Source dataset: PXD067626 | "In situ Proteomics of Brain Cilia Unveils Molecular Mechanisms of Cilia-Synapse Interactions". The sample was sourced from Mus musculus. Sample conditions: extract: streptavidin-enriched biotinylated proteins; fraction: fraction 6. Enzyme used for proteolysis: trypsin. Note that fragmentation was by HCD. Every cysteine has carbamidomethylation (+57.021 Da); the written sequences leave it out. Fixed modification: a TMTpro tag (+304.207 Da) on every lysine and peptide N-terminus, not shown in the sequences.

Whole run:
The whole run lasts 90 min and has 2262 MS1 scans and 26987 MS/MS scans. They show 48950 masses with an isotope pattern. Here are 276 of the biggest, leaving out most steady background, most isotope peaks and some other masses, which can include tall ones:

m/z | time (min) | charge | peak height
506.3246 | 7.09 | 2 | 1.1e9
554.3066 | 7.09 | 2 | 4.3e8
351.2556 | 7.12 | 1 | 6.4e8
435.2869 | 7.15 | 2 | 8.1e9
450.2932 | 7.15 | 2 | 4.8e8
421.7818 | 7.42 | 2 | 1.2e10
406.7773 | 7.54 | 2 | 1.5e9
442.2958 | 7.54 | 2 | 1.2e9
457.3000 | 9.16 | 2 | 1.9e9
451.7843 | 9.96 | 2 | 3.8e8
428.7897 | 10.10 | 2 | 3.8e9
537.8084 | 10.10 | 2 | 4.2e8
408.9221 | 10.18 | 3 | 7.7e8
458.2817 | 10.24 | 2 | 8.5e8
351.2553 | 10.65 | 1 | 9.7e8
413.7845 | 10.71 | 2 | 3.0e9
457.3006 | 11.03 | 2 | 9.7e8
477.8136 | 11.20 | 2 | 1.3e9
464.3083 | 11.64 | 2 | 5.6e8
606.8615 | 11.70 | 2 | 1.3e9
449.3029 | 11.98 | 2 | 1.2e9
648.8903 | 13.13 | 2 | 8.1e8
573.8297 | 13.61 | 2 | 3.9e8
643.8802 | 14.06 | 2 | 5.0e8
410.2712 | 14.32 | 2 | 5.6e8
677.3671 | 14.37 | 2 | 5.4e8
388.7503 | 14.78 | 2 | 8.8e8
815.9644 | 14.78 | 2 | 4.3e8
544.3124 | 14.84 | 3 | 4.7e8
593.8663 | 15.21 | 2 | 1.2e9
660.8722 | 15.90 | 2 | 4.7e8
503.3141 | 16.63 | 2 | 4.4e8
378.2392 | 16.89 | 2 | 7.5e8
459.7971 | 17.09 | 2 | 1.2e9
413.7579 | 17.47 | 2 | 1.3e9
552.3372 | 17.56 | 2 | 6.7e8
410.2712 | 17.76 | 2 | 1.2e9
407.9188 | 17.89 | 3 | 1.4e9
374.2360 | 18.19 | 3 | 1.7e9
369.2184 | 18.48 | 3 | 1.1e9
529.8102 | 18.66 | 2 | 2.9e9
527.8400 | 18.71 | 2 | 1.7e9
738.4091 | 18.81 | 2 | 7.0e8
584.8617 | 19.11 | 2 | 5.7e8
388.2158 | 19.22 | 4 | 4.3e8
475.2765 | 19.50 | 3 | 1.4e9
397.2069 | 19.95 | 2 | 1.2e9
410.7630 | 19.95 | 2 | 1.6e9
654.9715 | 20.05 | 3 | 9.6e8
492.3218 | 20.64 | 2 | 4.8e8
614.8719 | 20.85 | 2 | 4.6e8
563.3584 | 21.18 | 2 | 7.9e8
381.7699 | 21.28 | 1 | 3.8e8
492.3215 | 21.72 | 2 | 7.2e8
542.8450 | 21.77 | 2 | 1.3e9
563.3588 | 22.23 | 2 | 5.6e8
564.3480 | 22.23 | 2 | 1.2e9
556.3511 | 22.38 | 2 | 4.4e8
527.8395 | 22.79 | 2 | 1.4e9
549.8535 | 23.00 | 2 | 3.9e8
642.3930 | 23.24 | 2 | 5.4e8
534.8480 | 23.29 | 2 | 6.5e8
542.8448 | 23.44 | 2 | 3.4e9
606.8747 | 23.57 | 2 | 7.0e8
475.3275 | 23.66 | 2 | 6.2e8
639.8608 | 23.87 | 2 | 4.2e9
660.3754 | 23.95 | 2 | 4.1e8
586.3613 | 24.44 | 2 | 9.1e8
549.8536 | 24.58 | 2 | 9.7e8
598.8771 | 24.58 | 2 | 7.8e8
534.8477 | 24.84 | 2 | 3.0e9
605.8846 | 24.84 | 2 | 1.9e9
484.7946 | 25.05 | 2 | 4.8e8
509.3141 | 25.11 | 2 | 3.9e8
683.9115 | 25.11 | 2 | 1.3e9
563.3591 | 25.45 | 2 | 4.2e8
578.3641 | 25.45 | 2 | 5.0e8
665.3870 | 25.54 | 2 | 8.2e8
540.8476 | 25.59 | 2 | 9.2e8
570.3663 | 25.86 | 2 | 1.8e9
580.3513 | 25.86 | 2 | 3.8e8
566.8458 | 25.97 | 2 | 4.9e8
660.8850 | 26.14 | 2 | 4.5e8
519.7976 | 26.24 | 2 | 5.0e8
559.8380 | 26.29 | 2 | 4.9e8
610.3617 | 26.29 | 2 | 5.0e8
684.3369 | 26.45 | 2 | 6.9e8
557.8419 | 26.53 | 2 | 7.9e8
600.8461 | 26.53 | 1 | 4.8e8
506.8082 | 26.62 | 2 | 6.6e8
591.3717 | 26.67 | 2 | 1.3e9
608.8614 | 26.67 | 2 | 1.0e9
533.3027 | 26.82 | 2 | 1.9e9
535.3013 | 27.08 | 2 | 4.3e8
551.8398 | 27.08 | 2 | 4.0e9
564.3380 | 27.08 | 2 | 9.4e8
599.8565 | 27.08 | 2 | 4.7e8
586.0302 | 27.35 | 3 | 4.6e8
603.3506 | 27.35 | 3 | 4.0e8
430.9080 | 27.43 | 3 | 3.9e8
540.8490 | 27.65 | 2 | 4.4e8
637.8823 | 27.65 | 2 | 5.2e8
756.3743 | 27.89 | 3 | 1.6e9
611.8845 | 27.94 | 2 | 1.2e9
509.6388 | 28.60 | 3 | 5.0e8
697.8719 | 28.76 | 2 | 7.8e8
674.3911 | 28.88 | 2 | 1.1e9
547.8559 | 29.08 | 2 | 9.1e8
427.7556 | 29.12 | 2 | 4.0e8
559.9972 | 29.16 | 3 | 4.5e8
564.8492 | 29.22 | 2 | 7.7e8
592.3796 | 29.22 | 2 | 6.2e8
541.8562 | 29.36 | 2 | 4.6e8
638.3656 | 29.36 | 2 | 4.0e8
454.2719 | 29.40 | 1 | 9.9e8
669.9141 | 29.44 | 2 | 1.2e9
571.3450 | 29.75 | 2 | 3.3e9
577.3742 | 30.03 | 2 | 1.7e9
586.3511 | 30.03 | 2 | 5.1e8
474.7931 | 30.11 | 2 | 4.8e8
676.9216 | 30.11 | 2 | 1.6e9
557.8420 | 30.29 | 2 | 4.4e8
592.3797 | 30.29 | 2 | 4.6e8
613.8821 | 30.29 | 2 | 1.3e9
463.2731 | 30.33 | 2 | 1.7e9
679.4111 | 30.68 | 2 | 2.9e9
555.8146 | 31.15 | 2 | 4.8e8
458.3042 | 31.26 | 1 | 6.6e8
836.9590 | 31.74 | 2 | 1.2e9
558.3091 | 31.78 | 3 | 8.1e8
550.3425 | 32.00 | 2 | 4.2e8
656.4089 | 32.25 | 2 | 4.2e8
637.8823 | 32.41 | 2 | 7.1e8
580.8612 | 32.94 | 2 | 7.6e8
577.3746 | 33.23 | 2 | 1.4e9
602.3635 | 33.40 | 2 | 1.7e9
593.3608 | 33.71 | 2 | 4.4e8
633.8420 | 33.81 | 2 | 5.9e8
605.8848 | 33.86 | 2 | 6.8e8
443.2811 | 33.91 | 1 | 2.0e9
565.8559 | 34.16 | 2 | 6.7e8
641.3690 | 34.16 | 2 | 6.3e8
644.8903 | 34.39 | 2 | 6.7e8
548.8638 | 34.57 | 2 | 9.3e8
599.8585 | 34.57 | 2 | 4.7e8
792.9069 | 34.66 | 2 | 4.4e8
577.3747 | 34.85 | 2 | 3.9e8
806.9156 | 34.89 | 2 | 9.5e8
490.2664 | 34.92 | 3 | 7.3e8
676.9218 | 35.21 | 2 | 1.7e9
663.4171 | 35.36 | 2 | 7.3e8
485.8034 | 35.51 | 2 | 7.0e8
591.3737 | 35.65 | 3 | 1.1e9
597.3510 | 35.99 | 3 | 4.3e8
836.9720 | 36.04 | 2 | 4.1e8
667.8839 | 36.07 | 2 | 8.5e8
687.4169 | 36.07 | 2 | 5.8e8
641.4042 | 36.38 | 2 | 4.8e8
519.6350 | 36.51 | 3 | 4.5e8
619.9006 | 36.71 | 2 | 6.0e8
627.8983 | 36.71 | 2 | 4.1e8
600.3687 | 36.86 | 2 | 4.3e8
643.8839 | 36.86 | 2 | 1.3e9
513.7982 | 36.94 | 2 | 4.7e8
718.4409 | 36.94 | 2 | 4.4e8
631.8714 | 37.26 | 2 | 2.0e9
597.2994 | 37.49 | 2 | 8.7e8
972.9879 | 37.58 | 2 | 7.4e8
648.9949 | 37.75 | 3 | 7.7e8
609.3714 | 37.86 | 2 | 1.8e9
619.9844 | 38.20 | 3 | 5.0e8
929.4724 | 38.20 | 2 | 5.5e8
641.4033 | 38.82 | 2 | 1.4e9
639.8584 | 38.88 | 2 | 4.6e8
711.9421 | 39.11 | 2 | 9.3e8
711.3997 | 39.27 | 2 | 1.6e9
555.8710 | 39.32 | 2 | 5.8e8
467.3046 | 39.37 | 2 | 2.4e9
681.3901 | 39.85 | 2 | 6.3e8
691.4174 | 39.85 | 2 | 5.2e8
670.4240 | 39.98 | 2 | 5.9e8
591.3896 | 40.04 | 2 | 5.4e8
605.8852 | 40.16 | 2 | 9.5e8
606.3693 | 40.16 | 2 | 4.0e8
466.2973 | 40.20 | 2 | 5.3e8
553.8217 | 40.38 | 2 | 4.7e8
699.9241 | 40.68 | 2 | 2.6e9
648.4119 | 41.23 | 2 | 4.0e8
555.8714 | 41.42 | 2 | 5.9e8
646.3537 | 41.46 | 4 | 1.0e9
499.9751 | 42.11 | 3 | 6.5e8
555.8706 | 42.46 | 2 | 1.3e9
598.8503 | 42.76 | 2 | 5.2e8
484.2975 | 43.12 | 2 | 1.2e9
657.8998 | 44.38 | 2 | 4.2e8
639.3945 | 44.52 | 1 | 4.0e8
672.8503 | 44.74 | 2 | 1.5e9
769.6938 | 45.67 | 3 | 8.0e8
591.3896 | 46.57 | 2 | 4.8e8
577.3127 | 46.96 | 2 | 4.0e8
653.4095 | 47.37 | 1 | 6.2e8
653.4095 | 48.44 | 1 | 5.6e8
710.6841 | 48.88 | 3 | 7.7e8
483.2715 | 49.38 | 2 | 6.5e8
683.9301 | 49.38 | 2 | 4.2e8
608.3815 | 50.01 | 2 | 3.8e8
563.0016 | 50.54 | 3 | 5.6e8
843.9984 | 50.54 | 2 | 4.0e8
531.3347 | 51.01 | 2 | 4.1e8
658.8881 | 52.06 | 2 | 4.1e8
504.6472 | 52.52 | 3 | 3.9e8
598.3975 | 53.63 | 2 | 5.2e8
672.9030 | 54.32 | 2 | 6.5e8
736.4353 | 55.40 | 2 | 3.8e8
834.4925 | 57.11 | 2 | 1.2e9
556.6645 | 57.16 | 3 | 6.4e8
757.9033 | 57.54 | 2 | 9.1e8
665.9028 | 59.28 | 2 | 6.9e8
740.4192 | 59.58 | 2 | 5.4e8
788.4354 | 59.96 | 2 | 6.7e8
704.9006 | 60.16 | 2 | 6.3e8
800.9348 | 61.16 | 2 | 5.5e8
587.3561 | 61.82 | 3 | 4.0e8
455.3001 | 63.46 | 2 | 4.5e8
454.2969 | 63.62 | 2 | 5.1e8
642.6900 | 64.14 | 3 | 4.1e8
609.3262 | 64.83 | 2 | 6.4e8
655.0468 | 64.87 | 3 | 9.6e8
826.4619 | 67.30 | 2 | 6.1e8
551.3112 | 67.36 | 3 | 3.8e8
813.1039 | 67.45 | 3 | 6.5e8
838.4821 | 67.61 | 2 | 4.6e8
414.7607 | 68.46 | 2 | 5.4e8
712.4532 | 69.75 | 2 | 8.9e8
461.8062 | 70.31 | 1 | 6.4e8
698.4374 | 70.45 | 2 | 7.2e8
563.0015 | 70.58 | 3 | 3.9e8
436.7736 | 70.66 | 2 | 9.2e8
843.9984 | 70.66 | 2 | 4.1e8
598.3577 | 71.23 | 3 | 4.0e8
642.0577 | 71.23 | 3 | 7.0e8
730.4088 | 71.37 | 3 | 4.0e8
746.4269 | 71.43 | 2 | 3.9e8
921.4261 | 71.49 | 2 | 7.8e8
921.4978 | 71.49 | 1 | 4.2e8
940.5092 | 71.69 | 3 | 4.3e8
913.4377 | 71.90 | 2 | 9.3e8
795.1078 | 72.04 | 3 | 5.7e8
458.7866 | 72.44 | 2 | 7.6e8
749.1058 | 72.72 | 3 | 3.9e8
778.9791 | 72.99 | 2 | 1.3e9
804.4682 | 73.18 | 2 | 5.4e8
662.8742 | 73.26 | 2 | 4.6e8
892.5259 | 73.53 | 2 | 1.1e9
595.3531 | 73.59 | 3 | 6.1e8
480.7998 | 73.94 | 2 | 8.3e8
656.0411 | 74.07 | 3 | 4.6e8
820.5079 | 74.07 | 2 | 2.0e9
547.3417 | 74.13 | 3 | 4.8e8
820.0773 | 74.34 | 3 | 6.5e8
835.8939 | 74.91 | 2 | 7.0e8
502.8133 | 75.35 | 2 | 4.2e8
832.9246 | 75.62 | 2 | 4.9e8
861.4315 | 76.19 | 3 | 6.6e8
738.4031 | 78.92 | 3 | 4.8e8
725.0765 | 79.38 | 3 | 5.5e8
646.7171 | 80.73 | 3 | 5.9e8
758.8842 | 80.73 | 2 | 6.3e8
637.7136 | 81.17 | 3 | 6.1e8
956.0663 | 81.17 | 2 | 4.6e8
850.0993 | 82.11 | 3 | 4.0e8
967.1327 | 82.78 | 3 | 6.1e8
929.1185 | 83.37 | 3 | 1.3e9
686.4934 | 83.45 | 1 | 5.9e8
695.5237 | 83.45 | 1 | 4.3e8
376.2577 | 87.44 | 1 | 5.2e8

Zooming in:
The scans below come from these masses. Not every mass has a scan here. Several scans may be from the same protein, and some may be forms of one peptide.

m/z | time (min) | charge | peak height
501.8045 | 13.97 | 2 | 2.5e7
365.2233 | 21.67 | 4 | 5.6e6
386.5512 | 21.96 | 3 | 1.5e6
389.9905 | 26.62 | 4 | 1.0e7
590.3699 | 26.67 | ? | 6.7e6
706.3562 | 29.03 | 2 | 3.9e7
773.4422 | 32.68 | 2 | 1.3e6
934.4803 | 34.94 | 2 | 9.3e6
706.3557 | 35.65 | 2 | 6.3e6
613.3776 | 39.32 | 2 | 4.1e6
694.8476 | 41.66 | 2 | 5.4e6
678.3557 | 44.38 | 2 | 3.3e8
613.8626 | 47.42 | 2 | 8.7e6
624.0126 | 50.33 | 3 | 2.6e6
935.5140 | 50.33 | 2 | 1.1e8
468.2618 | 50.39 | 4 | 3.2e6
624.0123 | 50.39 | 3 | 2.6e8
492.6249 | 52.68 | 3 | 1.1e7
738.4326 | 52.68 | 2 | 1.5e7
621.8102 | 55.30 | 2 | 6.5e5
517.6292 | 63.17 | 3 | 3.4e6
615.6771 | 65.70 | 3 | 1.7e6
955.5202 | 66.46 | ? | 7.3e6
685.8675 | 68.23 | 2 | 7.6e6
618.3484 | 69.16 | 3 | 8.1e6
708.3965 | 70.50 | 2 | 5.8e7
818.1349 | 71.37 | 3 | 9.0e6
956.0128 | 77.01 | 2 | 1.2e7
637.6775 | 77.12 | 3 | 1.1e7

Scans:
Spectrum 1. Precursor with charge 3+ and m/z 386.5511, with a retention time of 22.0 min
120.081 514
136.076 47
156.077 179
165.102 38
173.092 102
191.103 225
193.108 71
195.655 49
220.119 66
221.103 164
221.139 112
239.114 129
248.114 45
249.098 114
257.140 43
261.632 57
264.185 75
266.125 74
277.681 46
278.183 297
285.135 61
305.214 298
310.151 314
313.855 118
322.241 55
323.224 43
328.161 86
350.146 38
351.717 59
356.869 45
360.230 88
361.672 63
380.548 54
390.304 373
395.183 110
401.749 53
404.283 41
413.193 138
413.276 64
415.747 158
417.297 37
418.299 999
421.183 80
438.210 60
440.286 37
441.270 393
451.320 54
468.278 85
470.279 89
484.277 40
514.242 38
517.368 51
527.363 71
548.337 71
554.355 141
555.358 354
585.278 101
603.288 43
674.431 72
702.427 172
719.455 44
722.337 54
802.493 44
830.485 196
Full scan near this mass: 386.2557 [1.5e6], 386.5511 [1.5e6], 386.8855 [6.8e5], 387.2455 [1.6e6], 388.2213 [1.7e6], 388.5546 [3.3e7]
Ions assigned:
120.081 → F immonium
173.092 → y2-18
191.103 → y2
221.103 → internal HT-18
239.114 → internal HT
257.140 → internal HF-28
266.125 → internal QH
278.183 → b2^2
285.135 → internal HF
305.214 → cleaved tag
310.151 → y3-18
328.161 → y3
351.717 → b3^2
361.672 → y6-18^2
380.548 → p-18^3
390.304 → a1
413.193 → internal HFQ
415.747 → b4^2
418.299 → b1
438.210 → y4-18
484.277 → b5^2
514.242 → internal FQHT
527.363 → a2
555.358 → b2
585.278 → y5-18
603.288 → y5
674.431 → a3
702.427 → b3
722.337 → y6-18
802.493 → a4
830.485 → b4
Sequences that fit:
  IHFQHTA [0.90]
Protein: A-type potassium channel modulatory protein DPP6 (Dpp6, Q9Z218)

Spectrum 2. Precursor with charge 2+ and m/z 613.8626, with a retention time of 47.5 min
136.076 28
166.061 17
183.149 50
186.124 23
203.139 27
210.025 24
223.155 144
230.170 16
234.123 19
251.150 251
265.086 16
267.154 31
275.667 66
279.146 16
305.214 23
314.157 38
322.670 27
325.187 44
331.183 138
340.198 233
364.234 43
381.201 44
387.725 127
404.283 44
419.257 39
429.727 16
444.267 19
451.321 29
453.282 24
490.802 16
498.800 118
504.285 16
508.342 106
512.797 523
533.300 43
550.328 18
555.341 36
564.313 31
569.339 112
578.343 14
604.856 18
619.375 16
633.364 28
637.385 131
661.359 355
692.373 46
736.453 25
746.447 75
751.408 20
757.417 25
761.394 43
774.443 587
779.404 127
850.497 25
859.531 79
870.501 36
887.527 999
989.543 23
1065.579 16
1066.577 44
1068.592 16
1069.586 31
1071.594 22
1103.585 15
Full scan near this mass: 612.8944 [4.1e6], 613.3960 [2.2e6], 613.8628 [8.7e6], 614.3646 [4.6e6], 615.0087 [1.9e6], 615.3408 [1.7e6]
Ions assigned:
203.139 → y2
223.155 → internal LH-28
251.150 → internal LH
305.214 → cleaved tag
340.198 → y3
364.234 → internal LLH
419.257 → b1
453.282 → y4
504.285 → b6-17^2
512.797 → b6^2
533.300 → b2
569.339 → b7^2
604.856 → p-18^2
633.364 → a3
661.359 → b3
746.447 → a4
757.417 → b4-17
774.443 → b4
859.531 → a5
870.501 → b5-17
887.527 → b5
Sequences that fit:
  NNQLLHLA [0.99]
Protein: Protein rogdi homolog (Rogdi, Q3TDK6)

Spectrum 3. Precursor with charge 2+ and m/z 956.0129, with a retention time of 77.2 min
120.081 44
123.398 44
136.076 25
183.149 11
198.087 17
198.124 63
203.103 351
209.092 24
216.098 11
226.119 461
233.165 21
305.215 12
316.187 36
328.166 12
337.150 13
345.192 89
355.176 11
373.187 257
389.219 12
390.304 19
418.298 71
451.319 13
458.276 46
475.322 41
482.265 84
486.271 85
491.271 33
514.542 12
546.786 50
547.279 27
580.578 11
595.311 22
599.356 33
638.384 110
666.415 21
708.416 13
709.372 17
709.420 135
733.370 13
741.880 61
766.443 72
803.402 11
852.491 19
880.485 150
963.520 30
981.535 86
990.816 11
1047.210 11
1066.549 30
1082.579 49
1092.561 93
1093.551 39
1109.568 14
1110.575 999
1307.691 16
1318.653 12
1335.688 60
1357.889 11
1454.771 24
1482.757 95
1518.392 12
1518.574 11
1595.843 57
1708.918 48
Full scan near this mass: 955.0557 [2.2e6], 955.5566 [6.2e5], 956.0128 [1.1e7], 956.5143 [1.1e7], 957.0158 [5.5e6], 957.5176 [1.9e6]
Ions assigned:
120.081 → F immonium
136.076 → Y immonium
198.087 → internal NT-18
198.124 → internal PQ-28
203.103 → y2
216.098 → internal NT
226.119 → internal PQ
305.215 → cleaved tag
316.187 → y3
373.187 → internal PQF
389.219 → internal QFI
390.304 → a1
418.298 → b1
475.322 → b2
486.271 → internal PQFI
599.356 → internal PQFII
638.384 → b3
709.420 → b4
766.443 → b5
852.491 → a6
880.485 → b6
963.520 → b7-18
981.535 → b7
1082.579 → a8
1092.561 → b8-18
1093.551 → b8-17
1110.575 → b8
1307.691 → a10
1318.653 → b10-17
1335.688 → b10
1482.757 → b11
1595.843 → b12
1708.918 → b13
Sequences that fit:
  LGYAGNTEPQFIIPS [0.99]
Protein: Actin-related protein 3B (Actr3b, Q641P0) (or a close relative)

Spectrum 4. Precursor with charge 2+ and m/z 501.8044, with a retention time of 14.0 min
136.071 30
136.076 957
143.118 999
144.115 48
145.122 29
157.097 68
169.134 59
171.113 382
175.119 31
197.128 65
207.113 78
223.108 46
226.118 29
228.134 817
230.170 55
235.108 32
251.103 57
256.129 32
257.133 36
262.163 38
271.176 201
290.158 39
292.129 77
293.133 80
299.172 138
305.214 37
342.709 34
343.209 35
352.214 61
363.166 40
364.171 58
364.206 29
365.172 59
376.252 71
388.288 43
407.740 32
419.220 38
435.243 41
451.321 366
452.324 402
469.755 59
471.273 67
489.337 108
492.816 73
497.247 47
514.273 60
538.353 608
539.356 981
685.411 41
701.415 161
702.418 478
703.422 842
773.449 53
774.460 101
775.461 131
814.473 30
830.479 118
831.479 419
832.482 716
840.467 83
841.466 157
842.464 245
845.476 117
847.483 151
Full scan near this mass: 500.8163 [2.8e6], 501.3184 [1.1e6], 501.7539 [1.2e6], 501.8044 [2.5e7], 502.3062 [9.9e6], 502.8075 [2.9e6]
Ions assigned:
175.119 → y1
305.214 → cleaved tag
376.252 → b1
489.337 → b2
497.247 → y5-17
514.273 → y5
Sequences that fit:
  AIPQGGR [0.75]
Protein: A-type potassium channel modulatory protein DPP6 (Dpp6, Q9Z218), if the peptide is right

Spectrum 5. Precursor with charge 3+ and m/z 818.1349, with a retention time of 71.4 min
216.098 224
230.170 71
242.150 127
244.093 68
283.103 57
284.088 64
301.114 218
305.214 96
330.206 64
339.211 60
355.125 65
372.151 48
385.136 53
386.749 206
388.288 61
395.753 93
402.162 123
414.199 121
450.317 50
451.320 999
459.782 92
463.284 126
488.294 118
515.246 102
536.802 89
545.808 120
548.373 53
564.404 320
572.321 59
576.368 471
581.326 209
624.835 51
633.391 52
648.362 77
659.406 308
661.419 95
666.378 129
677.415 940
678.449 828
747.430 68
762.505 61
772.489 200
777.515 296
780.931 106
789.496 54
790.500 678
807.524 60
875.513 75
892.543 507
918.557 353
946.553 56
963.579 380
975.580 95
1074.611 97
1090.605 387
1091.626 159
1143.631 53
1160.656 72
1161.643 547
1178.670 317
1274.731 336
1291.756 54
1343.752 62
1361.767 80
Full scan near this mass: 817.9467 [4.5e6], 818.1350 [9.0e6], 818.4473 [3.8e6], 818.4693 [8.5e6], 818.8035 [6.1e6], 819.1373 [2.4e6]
Ions assigned:
216.098 → internal SQ
242.150 → internal LQ
244.093 → internal GDA
301.114 → internal QGD
305.214 → cleaved tag
372.151 → internal QGDA
402.162 → internal SQAD
414.199 → internal LQGD
451.320 → y1
463.284 → b2
548.373 → a3
564.404 → y2
576.368 → b3
581.326 → y8-17^2
659.406 → b4-18
661.419 → y3-17
677.415 → b4
678.449 → y3
762.505 → a5
772.489 → b5-18
777.515 → y4
790.500 → b5
875.513 → y5-17
892.543 → y5
918.557 → b6
946.553 → y6-17
963.579 → y6
975.580 → b7
1074.611 → y7-17
1090.605 → b8
1143.631 → b9-18
1160.656 → y8-18
1161.643 → b9
1178.670 → y8
1274.731 → b10
1291.756 → y9
1343.752 → b11-18
1361.767 → b11
Sequences that fit:
  GTLTLQGDALSQADVNLK [0.99]
Protein: Protein rogdi homolog (Rogdi, Q3TDK6)

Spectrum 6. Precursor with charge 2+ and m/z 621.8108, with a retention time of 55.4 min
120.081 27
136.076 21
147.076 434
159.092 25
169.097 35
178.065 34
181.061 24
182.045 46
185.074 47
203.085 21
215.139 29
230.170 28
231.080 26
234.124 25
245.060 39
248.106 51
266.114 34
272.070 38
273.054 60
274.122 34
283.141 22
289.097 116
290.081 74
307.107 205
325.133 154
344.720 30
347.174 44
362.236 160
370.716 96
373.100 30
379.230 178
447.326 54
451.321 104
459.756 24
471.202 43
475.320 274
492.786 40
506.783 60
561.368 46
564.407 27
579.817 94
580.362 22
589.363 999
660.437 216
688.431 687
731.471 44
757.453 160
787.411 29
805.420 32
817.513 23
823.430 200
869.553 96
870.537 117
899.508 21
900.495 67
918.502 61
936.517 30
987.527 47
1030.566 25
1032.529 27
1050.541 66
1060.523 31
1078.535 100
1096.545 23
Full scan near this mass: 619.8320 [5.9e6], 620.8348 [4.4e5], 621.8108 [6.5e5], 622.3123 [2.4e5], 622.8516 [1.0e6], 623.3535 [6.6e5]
Ions assigned: nothing assigned
Sequences that fit: unassigned

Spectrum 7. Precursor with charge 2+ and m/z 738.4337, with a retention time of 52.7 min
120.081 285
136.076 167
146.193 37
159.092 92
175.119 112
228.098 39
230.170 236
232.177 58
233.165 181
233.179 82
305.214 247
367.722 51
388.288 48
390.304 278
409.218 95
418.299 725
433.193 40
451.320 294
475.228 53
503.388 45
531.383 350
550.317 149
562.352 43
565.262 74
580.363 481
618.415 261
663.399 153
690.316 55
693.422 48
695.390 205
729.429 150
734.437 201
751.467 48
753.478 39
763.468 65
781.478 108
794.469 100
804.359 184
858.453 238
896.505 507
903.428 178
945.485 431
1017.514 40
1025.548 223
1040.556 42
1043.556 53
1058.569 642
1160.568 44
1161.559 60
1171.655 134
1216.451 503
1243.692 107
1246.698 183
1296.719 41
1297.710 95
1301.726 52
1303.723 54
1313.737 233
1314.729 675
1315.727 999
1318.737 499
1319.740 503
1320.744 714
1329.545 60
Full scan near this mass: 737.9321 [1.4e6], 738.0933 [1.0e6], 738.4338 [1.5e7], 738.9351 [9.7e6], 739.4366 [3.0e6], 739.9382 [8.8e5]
Ions assigned:
136.076 → Y immonium
305.214 → cleaved tag
390.304 → a1
418.299 → b1
451.320 → y1
503.388 → a2
531.383 → b2
562.352 → y2-18
580.363 → y2
618.415 → b3
695.390 → y3
729.429 → p-18^2
753.478 → a4
763.468 → b4-18
781.478 → b4
858.453 → y4
896.505 → b5
945.485 → y5
1025.548 → b6
1040.556 → y6-18
1058.569 → y6
Sequences that fit:
  ILSYDEK [0.99]
Protein: A-type potassium channel modulatory protein DPP6 (Dpp6, Q9Z218)

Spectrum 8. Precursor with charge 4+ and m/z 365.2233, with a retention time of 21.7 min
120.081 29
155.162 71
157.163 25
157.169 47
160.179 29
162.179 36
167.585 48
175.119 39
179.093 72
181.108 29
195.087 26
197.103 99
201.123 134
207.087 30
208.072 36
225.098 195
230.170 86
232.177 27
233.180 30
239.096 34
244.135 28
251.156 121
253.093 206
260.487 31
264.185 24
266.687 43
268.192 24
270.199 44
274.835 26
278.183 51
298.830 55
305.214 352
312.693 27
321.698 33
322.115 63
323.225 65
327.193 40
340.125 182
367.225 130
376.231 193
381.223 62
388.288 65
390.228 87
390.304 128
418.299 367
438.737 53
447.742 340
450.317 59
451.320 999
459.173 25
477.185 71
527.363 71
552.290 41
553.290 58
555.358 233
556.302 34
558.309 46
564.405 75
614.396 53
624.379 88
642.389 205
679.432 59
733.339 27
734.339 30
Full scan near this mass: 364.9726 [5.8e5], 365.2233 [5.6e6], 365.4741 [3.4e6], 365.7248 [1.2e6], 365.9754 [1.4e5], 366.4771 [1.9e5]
Ions assigned:
197.103 → internal HS-28
207.087 → internal HS-18
225.098 → internal HS
253.093 → internal HD
260.487 → b4^3
278.183 → b2^2
298.830 → b5^3
305.214 → cleaved tag
312.693 → b3-18^2
321.698 → b3^2
322.115 → internal SHD-18
340.125 → internal SHD
381.223 → b4-18^2
390.228 → b4^2
390.304 → a1
418.299 → b1
438.737 → b5-18^2
447.742 → b5^2
451.320 → y1
477.185 → internal HSHD
527.363 → a2
555.358 → b2
564.405 → y2
614.396 → a3
624.379 → b3-18
642.389 → b3
679.432 → y3
Sequences that fit:
  LHSHDIK [0.99]
Protein: Stromal cell-derived factor 2-like protein 1 (Sdf2l1, Q9ESP1)

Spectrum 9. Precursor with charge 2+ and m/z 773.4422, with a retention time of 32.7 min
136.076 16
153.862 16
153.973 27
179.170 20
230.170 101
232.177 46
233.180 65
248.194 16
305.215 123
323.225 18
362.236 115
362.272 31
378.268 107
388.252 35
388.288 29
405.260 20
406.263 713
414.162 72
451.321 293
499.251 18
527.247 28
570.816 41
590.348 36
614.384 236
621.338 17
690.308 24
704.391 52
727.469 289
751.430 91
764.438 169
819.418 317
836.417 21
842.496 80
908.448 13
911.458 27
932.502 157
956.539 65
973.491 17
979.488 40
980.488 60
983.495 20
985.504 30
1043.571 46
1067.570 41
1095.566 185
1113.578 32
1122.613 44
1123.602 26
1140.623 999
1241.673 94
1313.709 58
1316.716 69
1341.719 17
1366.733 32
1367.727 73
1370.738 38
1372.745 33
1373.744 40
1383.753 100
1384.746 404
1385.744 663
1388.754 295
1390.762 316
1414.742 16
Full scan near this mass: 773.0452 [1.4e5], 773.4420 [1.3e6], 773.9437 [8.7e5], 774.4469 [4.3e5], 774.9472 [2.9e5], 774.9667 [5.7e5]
Ions assigned:
136.076 → Y immonium
305.215 → cleaved tag
378.268 → a1
406.263 → b1
414.162 → internal PSND
451.321 → y1
527.247 → internal PSNDL
570.816 → y7^2
590.348 → b3
614.384 → y2
690.308 → internal PSNDLY
704.391 → b4
727.469 → y3
764.438 → p-18^2
819.418 → b5
842.496 → y4
932.502 → b6
956.539 → y5
1043.571 → y6
1067.570 → a7
1095.566 → b7
1122.613 → y7-18
1123.602 → y7-17
1140.623 → y7
Sequences that fit:
  TPSNDLYK [0.99]
Protein: Programmed cell death 6-interacting protein (Pdcd6ip, Q9WU78)

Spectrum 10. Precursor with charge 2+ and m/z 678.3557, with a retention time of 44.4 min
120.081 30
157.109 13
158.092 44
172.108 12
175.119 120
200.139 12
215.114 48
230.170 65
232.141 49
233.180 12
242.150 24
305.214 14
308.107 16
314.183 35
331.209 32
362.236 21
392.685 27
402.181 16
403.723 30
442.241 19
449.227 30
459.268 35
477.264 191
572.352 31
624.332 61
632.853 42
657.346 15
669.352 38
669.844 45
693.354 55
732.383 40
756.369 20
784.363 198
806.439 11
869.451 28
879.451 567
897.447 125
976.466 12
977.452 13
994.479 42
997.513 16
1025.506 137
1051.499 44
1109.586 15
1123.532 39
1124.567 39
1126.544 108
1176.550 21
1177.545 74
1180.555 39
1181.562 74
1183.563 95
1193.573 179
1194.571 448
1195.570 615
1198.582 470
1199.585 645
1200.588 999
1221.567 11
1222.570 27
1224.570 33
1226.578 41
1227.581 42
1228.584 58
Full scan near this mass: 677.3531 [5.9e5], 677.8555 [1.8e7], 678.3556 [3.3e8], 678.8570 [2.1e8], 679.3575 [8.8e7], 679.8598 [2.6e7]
Ions assigned:
120.081 → F immonium
157.109 → y1-18
158.092 → y1-17
175.119 → y1
215.114 → y2-17
232.141 → y2
305.214 → cleaved tag
314.183 → y3-17
331.209 → y3
362.236 → b1
402.181 → internal CIQ
442.241 → y4-17
459.268 → y4
477.264 → b2
572.352 → y5
624.332 → b3
669.352 → p-18^2
669.844 → p-17^2
732.383 → y6
756.369 → a4
784.363 → b4
869.451 → a5
879.451 → y7
897.447 → b5
976.466 → y8-18
977.452 → y8-17
994.479 → y8
997.513 → a6
1025.506 → b6
1124.567 → b7
Sequences that fit:
  GDFCIQVGR [0.99]
Protein: Nucleoside diphosphate kinase A (Nme1, P15532) (or a close relative)

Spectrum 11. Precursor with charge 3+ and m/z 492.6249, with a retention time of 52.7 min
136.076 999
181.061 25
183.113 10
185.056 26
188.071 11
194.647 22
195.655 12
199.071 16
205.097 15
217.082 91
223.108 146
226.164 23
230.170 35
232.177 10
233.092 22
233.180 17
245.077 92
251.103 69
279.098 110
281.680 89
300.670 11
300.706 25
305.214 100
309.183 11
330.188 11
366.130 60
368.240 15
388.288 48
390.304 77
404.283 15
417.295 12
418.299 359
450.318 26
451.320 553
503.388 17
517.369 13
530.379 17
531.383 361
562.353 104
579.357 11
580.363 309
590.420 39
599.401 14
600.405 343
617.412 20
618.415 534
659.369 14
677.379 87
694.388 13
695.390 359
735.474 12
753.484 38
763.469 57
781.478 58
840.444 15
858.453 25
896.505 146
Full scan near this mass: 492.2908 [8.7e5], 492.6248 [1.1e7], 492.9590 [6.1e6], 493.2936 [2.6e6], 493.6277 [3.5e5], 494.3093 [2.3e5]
Same neutral mass as scan 7, in a different charge state and at about the same time. The peaks in common include scan 7's b2, b3, b4, b5, y1, y2, y3 and y4.
Ions assigned:
136.076 → Y immonium
217.082 → internal DE-28
223.108 → internal SY-28
226.164 → y1^2
233.092 → internal SY-18
245.077 → internal DE
251.103 → internal SY
279.098 → internal YD
281.680 → y2-18^2
305.214 → cleaved tag
366.130 → internal SYD
390.304 → a1
418.299 → b1
451.320 → y1
503.388 → a2
531.383 → b2
562.353 → y2-18
580.363 → y2
590.420 → a3
600.405 → b3-18
618.415 → b3
677.379 → y3-18
695.390 → y3
753.484 → a4
763.469 → b4-18
781.478 → b4
840.444 → y4-18
858.453 → y4
896.505 → b5
Sequences that fit:
  ILSYDEK [0.99]
Protein: A-type potassium channel modulatory protein DPP6 (Dpp6, Q9Z218)

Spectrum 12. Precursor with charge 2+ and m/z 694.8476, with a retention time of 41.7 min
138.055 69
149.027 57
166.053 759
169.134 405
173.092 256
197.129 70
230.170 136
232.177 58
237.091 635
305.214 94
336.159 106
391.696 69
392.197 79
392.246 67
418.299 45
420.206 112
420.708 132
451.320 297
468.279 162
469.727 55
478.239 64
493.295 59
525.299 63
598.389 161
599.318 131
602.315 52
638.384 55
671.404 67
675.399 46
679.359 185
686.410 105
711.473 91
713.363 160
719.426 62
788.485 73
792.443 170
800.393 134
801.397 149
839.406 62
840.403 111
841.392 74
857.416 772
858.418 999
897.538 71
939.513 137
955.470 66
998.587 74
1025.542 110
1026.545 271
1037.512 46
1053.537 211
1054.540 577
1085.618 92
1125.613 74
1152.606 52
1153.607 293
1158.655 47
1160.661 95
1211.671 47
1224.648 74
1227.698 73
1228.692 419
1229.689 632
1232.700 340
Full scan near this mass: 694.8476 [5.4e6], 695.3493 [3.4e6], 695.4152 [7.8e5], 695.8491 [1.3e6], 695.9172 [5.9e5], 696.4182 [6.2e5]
Ions assigned:
166.053 → y1
173.092 → y2-64
237.091 → y2
305.214 → cleaved tag
336.159 → y3
468.279 → b1
525.299 → y6-64
599.318 → b2
713.363 → b3
800.393 → b4
839.406 → b5-18
857.416 → b5
1025.542 → a7
1053.537 → b7
1152.606 → b8
Sequences that fit:
  YMNSGPVVAM(+15.99) [0.99]
Protein: a variant or close relative of Nucleoside diphosphate kinase A (Nme1, P15532)

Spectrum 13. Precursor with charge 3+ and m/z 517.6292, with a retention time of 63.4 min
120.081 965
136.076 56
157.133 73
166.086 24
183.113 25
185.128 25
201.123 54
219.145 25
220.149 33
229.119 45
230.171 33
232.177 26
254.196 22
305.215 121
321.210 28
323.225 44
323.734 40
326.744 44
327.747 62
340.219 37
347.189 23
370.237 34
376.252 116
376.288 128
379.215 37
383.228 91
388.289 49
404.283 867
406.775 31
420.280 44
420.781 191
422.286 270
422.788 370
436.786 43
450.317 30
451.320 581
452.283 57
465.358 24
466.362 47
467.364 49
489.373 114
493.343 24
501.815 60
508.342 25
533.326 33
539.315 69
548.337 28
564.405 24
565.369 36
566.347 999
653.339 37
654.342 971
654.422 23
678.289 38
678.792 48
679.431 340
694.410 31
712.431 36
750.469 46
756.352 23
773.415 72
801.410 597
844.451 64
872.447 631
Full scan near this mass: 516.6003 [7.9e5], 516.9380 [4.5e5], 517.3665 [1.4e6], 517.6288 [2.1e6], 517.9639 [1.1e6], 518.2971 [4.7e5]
Ions assigned:
120.081 → F immonium
136.076 → Y immonium
157.133 → internal AL-28
185.128 → internal AL
201.123 → internal LD-28
229.119 → internal LD
305.215 → cleaved tag
340.219 → y3^2
376.252 → b1
451.320 → y1
539.315 → b2
548.337 → y2-18
566.347 → y2
654.342 → b3
679.431 → y3
750.469 → y4
773.415 → a4
801.410 → b4
844.451 → a5
872.447 → b5
Sequences that fit:
  AYDFALDK [0.99]
Protein: Cleavage stimulation factor subunit 3 (Cstf3, Q99LI7)

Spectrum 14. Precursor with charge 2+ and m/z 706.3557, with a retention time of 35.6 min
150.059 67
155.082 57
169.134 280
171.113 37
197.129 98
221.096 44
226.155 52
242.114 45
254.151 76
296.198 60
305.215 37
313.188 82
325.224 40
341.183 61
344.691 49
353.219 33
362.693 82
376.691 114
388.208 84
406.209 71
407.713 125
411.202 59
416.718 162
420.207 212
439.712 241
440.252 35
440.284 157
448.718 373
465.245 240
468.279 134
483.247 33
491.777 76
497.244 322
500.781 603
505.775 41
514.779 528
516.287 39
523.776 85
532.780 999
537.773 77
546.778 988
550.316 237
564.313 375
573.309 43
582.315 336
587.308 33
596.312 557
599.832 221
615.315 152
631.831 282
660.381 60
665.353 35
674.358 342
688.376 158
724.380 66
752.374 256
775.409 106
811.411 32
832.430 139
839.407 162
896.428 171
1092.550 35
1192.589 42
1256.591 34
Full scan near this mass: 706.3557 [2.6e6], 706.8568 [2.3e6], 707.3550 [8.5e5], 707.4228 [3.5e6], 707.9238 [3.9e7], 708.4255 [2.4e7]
Ions assigned:
150.059 → y1
221.096 → y2
242.114 → internal SGP
254.151 → internal GPV
296.198 → internal PVV
305.215 → cleaved tag
341.183 → internal SGPV
353.219 → internal GPVV
439.712 → b5-18^2
440.284 → a1
448.718 → b5^2
468.279 → b1
497.244 → b6^2
516.287 → y5
537.773 → b7-18^2
546.778 → b7^2
573.309 → y6
596.312 → b8^2
615.315 → b2
631.831 → b9^2
674.358 → p-64^2
688.376 → b3-64
724.380 → a3
752.374 → b3
775.409 → b4-64
811.411 → a4
832.430 → b5-64
839.407 → b4
896.428 → b5
1092.550 → b7
Sequences that fit:
  YM(+15.99)HSGPVVAM [0.99]
Protein: Nucleoside diphosphate kinase A (Nme1, P15532)

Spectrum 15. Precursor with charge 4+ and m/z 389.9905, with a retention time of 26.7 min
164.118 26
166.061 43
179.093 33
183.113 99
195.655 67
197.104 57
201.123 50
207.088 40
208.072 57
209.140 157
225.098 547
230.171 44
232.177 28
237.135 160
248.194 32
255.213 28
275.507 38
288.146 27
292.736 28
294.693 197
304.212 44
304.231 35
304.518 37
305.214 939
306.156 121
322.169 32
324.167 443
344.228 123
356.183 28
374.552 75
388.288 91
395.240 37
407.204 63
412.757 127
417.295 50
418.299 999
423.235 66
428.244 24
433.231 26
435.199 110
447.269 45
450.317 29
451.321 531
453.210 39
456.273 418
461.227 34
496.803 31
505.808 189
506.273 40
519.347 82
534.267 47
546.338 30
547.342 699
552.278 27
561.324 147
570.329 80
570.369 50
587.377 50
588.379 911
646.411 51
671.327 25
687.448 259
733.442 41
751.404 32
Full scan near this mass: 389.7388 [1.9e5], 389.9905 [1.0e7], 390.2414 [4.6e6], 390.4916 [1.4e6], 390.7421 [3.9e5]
Ions assigned:
197.104 → internal SH-28
207.088 → internal SH-18
209.140 → internal HV-28
225.098 → internal SH
237.135 → internal HV
275.507 → y4^3
294.693 → y2^2
304.518 → y5^3
305.214 → cleaved tag
306.156 → internal VSH-18
324.167 → internal VSH
344.228 → y3^2
412.757 → y4^2
418.299 → b1
423.235 → internal VSHV
447.269 → y5-18^2
451.321 → y1
453.210 → internal EVSH
456.273 → y5^2
461.227 → internal SHVH
496.803 → y6-18^2
505.808 → y6^2
519.347 → a2
547.342 → b2
561.324 → y7-18^2
570.329 → y7^2
570.369 → y2-18
588.379 → y2
646.411 → b3
687.448 → y3
733.442 → b4
Sequences that fit:
  LEVSHVHK [0.99]
Protein: Protein rogdi homolog (Rogdi, Q3TDK6)

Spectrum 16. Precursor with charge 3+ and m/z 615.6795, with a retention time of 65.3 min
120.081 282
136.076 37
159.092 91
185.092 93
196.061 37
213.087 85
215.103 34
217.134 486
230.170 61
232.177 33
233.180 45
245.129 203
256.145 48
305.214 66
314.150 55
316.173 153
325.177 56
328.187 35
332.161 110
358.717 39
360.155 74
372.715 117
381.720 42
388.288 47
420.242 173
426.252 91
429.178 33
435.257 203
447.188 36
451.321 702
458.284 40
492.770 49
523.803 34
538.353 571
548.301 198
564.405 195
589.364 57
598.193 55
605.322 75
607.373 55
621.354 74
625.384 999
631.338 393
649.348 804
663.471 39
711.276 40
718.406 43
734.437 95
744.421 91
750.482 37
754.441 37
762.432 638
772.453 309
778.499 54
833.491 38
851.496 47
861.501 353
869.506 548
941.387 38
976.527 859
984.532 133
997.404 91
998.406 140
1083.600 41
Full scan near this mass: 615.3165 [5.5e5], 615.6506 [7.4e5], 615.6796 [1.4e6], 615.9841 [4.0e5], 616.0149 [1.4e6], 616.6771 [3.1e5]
Ions assigned:
120.081 → F immonium
185.092 → internal DP-28
213.087 → internal DP
215.103 → internal VD
217.134 → internal PF-28
245.129 → internal PF
305.214 → cleaved tag
314.150 → internal PFS-18
328.187 → internal IVD
332.161 → internal PFS
360.155 → internal DPF
420.242 → b1
426.252 → y5-18^2
435.257 → y5^2
447.188 → internal DPFS
451.321 → y1
492.770 → y6^2
538.353 → y2
548.301 → b2
607.373 → y3-18
621.354 → a3
625.384 → y3
631.338 → b3-18
649.348 → b3
734.437 → a4
744.421 → b4-18
754.441 → y4-18
762.432 → b4
772.453 → y4
851.496 → y5-18
861.501 → b5
869.506 → y5
976.527 → b6
984.532 → y6
1083.600 → y7
Sequences that fit:
  DQTIVDPFSSK [0.99]
Protein: Structural maintenance of chromosomes protein 3 (Smc3, Q9CW03)

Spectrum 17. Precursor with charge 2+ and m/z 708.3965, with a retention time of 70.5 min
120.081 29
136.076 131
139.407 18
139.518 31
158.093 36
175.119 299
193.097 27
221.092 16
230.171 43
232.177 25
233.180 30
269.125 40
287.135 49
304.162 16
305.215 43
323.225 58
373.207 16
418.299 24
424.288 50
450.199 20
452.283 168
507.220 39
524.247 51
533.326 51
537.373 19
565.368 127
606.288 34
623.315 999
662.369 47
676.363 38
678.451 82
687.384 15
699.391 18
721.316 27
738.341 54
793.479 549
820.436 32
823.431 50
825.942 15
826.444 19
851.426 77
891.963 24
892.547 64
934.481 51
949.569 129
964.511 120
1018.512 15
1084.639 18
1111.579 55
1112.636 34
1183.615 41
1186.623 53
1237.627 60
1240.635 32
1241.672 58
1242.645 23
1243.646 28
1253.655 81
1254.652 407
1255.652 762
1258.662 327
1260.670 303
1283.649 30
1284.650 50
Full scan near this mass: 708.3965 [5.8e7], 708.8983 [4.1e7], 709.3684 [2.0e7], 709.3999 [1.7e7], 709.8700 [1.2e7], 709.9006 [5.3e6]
Ions assigned:
120.081 → F immonium
136.076 → Y immonium
158.093 → y1-17
175.119 → y1
193.097 → internal GY-28
221.092 → internal GY
287.135 → y2-17
304.162 → y2
305.215 → cleaved tag
424.288 → a1
450.199 → y3-17
452.283 → b1
507.220 → y4-17
524.247 → y4
537.373 → a2
565.368 → b2
606.288 → y5-17
623.315 → y5
678.451 → b3
699.391 → p-18^2
721.316 → y6-17
738.341 → y6
793.479 → b4
851.426 → y7
892.547 → b5
949.569 → b6
964.511 → y8
1084.639 → a7
1112.636 → b7
1241.672 → b8
Sequences that fit:
  FIIDVGYER [0.99]
Protein: Actin-related protein 3B (Actr3b, Q641P0)

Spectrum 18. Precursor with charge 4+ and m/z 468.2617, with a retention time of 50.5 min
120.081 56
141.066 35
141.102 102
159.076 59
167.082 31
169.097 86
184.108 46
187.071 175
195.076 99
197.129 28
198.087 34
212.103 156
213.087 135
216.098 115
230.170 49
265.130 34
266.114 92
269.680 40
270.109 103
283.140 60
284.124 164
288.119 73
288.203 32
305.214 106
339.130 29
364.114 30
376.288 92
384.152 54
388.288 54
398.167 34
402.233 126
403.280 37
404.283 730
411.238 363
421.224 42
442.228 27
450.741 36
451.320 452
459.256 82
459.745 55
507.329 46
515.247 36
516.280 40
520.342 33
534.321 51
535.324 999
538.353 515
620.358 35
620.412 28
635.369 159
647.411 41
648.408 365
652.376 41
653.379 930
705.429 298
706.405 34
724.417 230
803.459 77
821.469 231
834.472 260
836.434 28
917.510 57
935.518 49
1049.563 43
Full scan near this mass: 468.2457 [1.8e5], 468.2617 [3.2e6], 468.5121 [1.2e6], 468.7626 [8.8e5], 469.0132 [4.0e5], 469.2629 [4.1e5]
Ions assigned:
141.102 → internal PA-28
159.076 → internal GE-28
169.097 → internal PA
184.108 → internal NP-28
187.071 → internal GE
198.087 → internal TN-18
212.103 → internal NP
216.098 → internal TN
269.680 → y2^2
270.109 → internal GET-18
283.140 → internal NPA
284.124 → internal PAD
288.119 → internal GET
305.214 → cleaved tag
376.288 → a1
398.167 → internal NPAD
402.233 → y5-18^2
404.283 → b1
411.238 → y5^2
451.320 → y1
459.256 → y6-18^2
459.745 → y6-17^2
507.329 → a2
520.342 → y2-18
535.324 → b2
538.353 → y2
620.412 → a3
635.369 → y3-18
648.408 → b3
653.379 → y3
705.429 → b4
706.405 → y4-18
724.417 → y4
803.459 → y5-18
821.469 → y5
834.472 → b5
917.510 → b6-18
935.518 → b6
1049.563 → b7
Sequences that fit:
  VMLGETNPADSK [0.99]
Protein: Nucleoside diphosphate kinase A (Nme1, P15532) (or a close relative)

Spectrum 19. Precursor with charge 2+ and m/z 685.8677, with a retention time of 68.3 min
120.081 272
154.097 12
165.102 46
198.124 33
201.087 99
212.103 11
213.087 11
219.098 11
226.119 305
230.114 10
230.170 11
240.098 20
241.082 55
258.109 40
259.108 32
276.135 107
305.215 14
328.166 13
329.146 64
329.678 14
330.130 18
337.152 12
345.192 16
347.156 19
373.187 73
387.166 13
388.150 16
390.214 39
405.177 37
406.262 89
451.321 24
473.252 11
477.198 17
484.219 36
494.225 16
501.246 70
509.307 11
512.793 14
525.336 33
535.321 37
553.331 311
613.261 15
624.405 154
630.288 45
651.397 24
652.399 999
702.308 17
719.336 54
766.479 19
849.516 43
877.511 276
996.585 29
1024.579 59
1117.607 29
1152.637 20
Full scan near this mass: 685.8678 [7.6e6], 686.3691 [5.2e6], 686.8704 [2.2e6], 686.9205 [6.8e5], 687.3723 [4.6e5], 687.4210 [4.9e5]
Ions assigned:
120.081 → F immonium
198.124 → internal PQ-28
201.087 → y2-18
219.098 → y2
226.119 → internal PQ
230.114 → internal QE-28
240.098 → internal QE-18
258.109 → internal QE
276.135 → internal QF
305.215 → cleaved tag
329.146 → y3-18
330.130 → y3-17
347.156 → y3
373.187 → internal PQF
387.166 → internal FQE-18
405.177 → internal FQE
406.262 → b1
477.198 → y4-17
494.225 → y4
501.246 → internal PQFQ
525.336 → a2
535.321 → b2-18
553.331 → b2
624.405 → a3
630.288 → internal PQFQE
652.399 → b3
702.308 → y6-17
719.336 → y6
849.516 → a5
877.511 → b5
996.585 → a6
1024.579 → b6
1152.637 → b7
Sequences that fit:
  TFVPQFQEA [0.99]
Protein: BRISC and BRCA1-A complex member 2 (Babam2, Q8K3W0)

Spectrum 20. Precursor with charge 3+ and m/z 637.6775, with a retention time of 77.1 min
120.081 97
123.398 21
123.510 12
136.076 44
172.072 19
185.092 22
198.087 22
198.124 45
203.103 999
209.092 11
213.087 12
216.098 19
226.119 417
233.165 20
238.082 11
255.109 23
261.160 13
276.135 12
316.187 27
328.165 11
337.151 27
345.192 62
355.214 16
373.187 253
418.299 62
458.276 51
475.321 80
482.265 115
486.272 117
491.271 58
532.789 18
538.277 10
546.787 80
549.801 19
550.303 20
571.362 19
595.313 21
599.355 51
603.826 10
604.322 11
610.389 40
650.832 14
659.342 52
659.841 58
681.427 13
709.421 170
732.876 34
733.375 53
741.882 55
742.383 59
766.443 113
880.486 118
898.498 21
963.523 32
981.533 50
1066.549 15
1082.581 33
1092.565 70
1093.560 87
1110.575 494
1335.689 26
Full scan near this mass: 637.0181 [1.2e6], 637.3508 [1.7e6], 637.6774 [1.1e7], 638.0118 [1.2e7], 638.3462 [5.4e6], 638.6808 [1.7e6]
Same neutral mass as scan 3, in a different charge state and at about the same time. Recurring here: scan 3's b4, b5, b6, b7, b8, b10, y2 and y3.
Ions assigned:
120.081 → F immonium
136.076 → Y immonium
172.072 → internal GN
185.092 → y2-18
198.087 → internal NT-18
198.124 → internal PQ-28
203.103 → y2
216.098 → internal NT
226.119 → internal PQ
233.165 → internal FI-28
261.160 → internal FI
276.135 → internal QF
316.187 → y3
373.187 → internal PQF
418.299 → b1
475.321 → b2
486.272 → internal PQFI
599.355 → internal PQFII
610.389 → a3
681.427 → a4
709.421 → b4
766.443 → b5
880.486 → b6
963.523 → b7-18
981.533 → b7
1082.581 → a8
1092.565 → b8-18
1093.560 → b8-18 13C
1110.575 → b8
1335.689 → b10
Sequences that fit:
  LGYAGNTEPQFIIPS [0.99]
Protein: Actin-related protein 3B (Actr3b, Q641P0) (or a close relative)

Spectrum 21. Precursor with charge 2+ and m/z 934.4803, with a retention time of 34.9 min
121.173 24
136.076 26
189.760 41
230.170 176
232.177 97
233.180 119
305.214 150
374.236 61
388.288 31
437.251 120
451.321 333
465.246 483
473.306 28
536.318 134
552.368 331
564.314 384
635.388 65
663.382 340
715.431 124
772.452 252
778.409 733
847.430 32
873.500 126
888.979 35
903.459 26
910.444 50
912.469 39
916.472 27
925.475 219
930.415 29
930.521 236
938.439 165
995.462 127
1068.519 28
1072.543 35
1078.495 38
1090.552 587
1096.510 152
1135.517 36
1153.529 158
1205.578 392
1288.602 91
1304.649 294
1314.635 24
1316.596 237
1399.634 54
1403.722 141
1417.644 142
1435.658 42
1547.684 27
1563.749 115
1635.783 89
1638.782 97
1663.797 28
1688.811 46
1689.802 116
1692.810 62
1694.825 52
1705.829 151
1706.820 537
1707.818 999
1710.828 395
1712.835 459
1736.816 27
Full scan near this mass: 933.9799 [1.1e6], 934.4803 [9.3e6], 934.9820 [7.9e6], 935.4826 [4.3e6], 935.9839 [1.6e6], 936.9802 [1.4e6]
Ions assigned:
136.076 → Y immonium
305.214 → cleaved tag
437.251 → y5^2
451.321 → y1
465.246 → b1
536.318 → a2
552.368 → y2
564.314 → b2
635.388 → a3
663.382 → b3
715.431 → y3
772.452 → y4
778.409 → b4
873.500 → y5
910.444 → a5
925.475 → p-18^2
930.521 → y6
938.439 → b5
995.462 → b6
1068.519 → a7
1072.543 → y7-18
1078.495 → b7-18
1090.552 → y7
1096.510 → b7
1135.517 → b8-18
1153.529 → b8
1205.578 → y8
1288.602 → a9
1304.649 → y9
1316.596 → b9
1399.634 → b10-18
1403.722 → y10
1417.644 → b10
Sequences that fit:
  CVVDCGTGYTK [0.99]
Protein: Actin-related protein 3B (Actr3b, Q641P0) (or a close relative)

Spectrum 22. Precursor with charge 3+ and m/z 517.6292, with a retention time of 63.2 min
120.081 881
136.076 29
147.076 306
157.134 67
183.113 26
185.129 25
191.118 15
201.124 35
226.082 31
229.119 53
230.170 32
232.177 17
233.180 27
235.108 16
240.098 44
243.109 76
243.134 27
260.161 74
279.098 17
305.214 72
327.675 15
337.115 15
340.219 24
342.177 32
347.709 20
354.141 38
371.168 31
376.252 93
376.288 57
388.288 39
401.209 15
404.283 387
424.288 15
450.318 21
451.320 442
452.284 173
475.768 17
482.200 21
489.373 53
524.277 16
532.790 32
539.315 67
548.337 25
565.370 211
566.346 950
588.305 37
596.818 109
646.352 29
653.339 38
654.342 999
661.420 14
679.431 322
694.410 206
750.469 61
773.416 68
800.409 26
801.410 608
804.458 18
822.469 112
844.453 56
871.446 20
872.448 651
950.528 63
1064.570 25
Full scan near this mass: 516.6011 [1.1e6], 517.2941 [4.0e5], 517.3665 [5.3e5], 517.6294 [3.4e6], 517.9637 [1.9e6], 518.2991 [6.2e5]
Same precursor as scan 13 and at about the same time. Shared peaks include that scan's b3, b4, b5, y1, y2, y3, y3^2 and y4.
Ions assigned:
120.081 → F immonium
136.076 → Y immonium
157.134 → internal AL-28
185.129 → internal AL
201.124 → internal LD-28
229.119 → internal LD
279.098 → internal YD
305.214 → cleaved tag
340.219 → y3^2
376.252 → b1
451.320 → y1
539.315 → b2
548.337 → y2-18
566.346 → y2
654.342 → b3
661.420 → y3-18
679.431 → y3
750.469 → y4
773.416 → a4
801.410 → b4
844.453 → a5
872.448 → b5
Sequences that fit:
  AYDFALDK [0.99]
Protein: Cleavage stimulation factor subunit 3 (Cstf3, Q99LI7)

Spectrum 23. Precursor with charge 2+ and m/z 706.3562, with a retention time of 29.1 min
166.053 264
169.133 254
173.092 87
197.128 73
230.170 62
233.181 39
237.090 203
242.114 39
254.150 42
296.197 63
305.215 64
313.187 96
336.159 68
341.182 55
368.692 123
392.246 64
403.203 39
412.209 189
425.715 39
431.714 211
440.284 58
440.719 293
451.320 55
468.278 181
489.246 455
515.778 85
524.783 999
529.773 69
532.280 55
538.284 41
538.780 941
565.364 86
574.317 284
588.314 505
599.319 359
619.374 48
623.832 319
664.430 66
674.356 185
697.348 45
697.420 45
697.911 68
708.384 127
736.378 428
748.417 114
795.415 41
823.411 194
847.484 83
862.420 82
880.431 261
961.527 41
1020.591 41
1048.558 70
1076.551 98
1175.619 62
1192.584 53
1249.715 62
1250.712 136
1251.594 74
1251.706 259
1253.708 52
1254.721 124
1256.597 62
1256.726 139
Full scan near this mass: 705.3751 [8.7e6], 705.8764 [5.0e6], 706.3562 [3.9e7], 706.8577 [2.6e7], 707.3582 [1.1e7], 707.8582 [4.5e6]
Ions assigned:
166.053 → y1
169.133 → internal PV-28
173.092 → y2-64
197.128 → internal PV
237.090 → y2
242.114 → internal SGP
254.150 → internal GPV
296.197 → internal PVV
305.215 → cleaved tag
336.159 → y3
341.182 → internal SGPV
431.714 → b5-18^2
440.284 → a1
440.719 → b5^2
468.278 → b1
489.246 → b6^2
529.773 → b7-18^2
532.280 → y5
538.780 → b7^2
588.314 → b8^2
599.319 → b2
623.832 → b9^2
674.356 → p-64^2
697.348 → p-18^2
708.384 → a3
736.378 → b3
795.415 → a4
823.411 → b4
862.420 → b5-18
880.431 → b5
1048.558 → a7
1076.551 → b7
1175.619 → b8
Sequences that fit:
  YMHSGPVVAM(+15.99) [0.99]
Protein: Nucleoside diphosphate kinase A (Nme1, P15532)

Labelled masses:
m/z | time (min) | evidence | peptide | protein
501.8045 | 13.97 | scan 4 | AIPQGGR (uncertain) | Dpp6, if the peptide is right
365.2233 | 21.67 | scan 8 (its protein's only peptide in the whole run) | LHSHDIK | Sdf2l1 (rests on one peptide)
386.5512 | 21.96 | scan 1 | IHFQHTA | Dpp6
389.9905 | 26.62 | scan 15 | LEVSHVHK | Rogdi
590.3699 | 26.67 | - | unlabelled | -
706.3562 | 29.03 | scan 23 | YMHSGPVVAM(+15.99) | Nme1
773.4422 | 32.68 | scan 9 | TPSNDLYK | Pdcd6ip
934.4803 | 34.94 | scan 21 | CVVDCGTGYTK | Actr3b (or a close relative)
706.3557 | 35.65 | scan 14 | YM(+15.99)HSGPVVAM | Nme1
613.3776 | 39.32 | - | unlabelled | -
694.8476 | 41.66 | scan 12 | YMNSGPVVAM(+15.99) | a variant or close relative of Nme1
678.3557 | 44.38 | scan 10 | GDFCIQVGR | Nme1 (or a close relative)
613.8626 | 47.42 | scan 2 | NNQLLHLA | Rogdi
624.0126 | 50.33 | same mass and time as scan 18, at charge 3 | VMLGETNPADSK | Nme1 (or a close relative)
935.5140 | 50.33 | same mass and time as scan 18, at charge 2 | VMLGETNPADSK | Nme1 (or a close relative)
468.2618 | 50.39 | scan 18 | VMLGETNPADSK | Nme1 (or a close relative)
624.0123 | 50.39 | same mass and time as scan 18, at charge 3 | VMLGETNPADSK | Nme1 (or a close relative)
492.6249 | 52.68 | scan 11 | ILSYDEK | Dpp6
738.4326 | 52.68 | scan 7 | ILSYDEK | Dpp6
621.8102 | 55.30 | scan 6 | unlabelled | -
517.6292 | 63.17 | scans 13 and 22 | AYDFALDK | Cstf3
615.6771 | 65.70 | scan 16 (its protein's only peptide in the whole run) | DQTIVDPFSSK | Smc3 (rests on one peptide)
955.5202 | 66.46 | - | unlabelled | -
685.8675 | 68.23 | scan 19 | TFVPQFQEA | Babam2
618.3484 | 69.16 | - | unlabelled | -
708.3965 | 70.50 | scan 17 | FIIDVGYER | Actr3b
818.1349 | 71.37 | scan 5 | GTLTLQGDALSQADVNLK | Rogdi
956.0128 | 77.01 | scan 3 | LGYAGNTEPQFIIPS | Actr3b (or a close relative)
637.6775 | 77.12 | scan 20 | LGYAGNTEPQFIIPS | Actr3b (or a close relative)

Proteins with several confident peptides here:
- Scans 1, 7 and 11: 2 peptides of A-type potassium channel modulatory protein DPP6 (Dpp6, Q9Z218). These scans cover residues 429-435 and 734-740 of its 804 residues. Scan 4 may belong here too.
- Scans 2, 5 and 15: 3 peptides of Protein rogdi homolog (Rogdi, Q3TDK6). These scans cover residues 73-90, 94-101 and 239-246 of its 287 residues.
- Scans 3, 17, 20 and 21: 3 peptides of Actin-related protein 3B (Actr3b, Q641P0). These scans cover residues 8-33 and 267-275 of its 418 residues. 2 of the peptides could also come from a close relative.
- Scans 10, 12, 14, 18 and 23: 4 peptides of Nucleoside diphosphate kinase A (Nme1, P15532) or of its close relatives.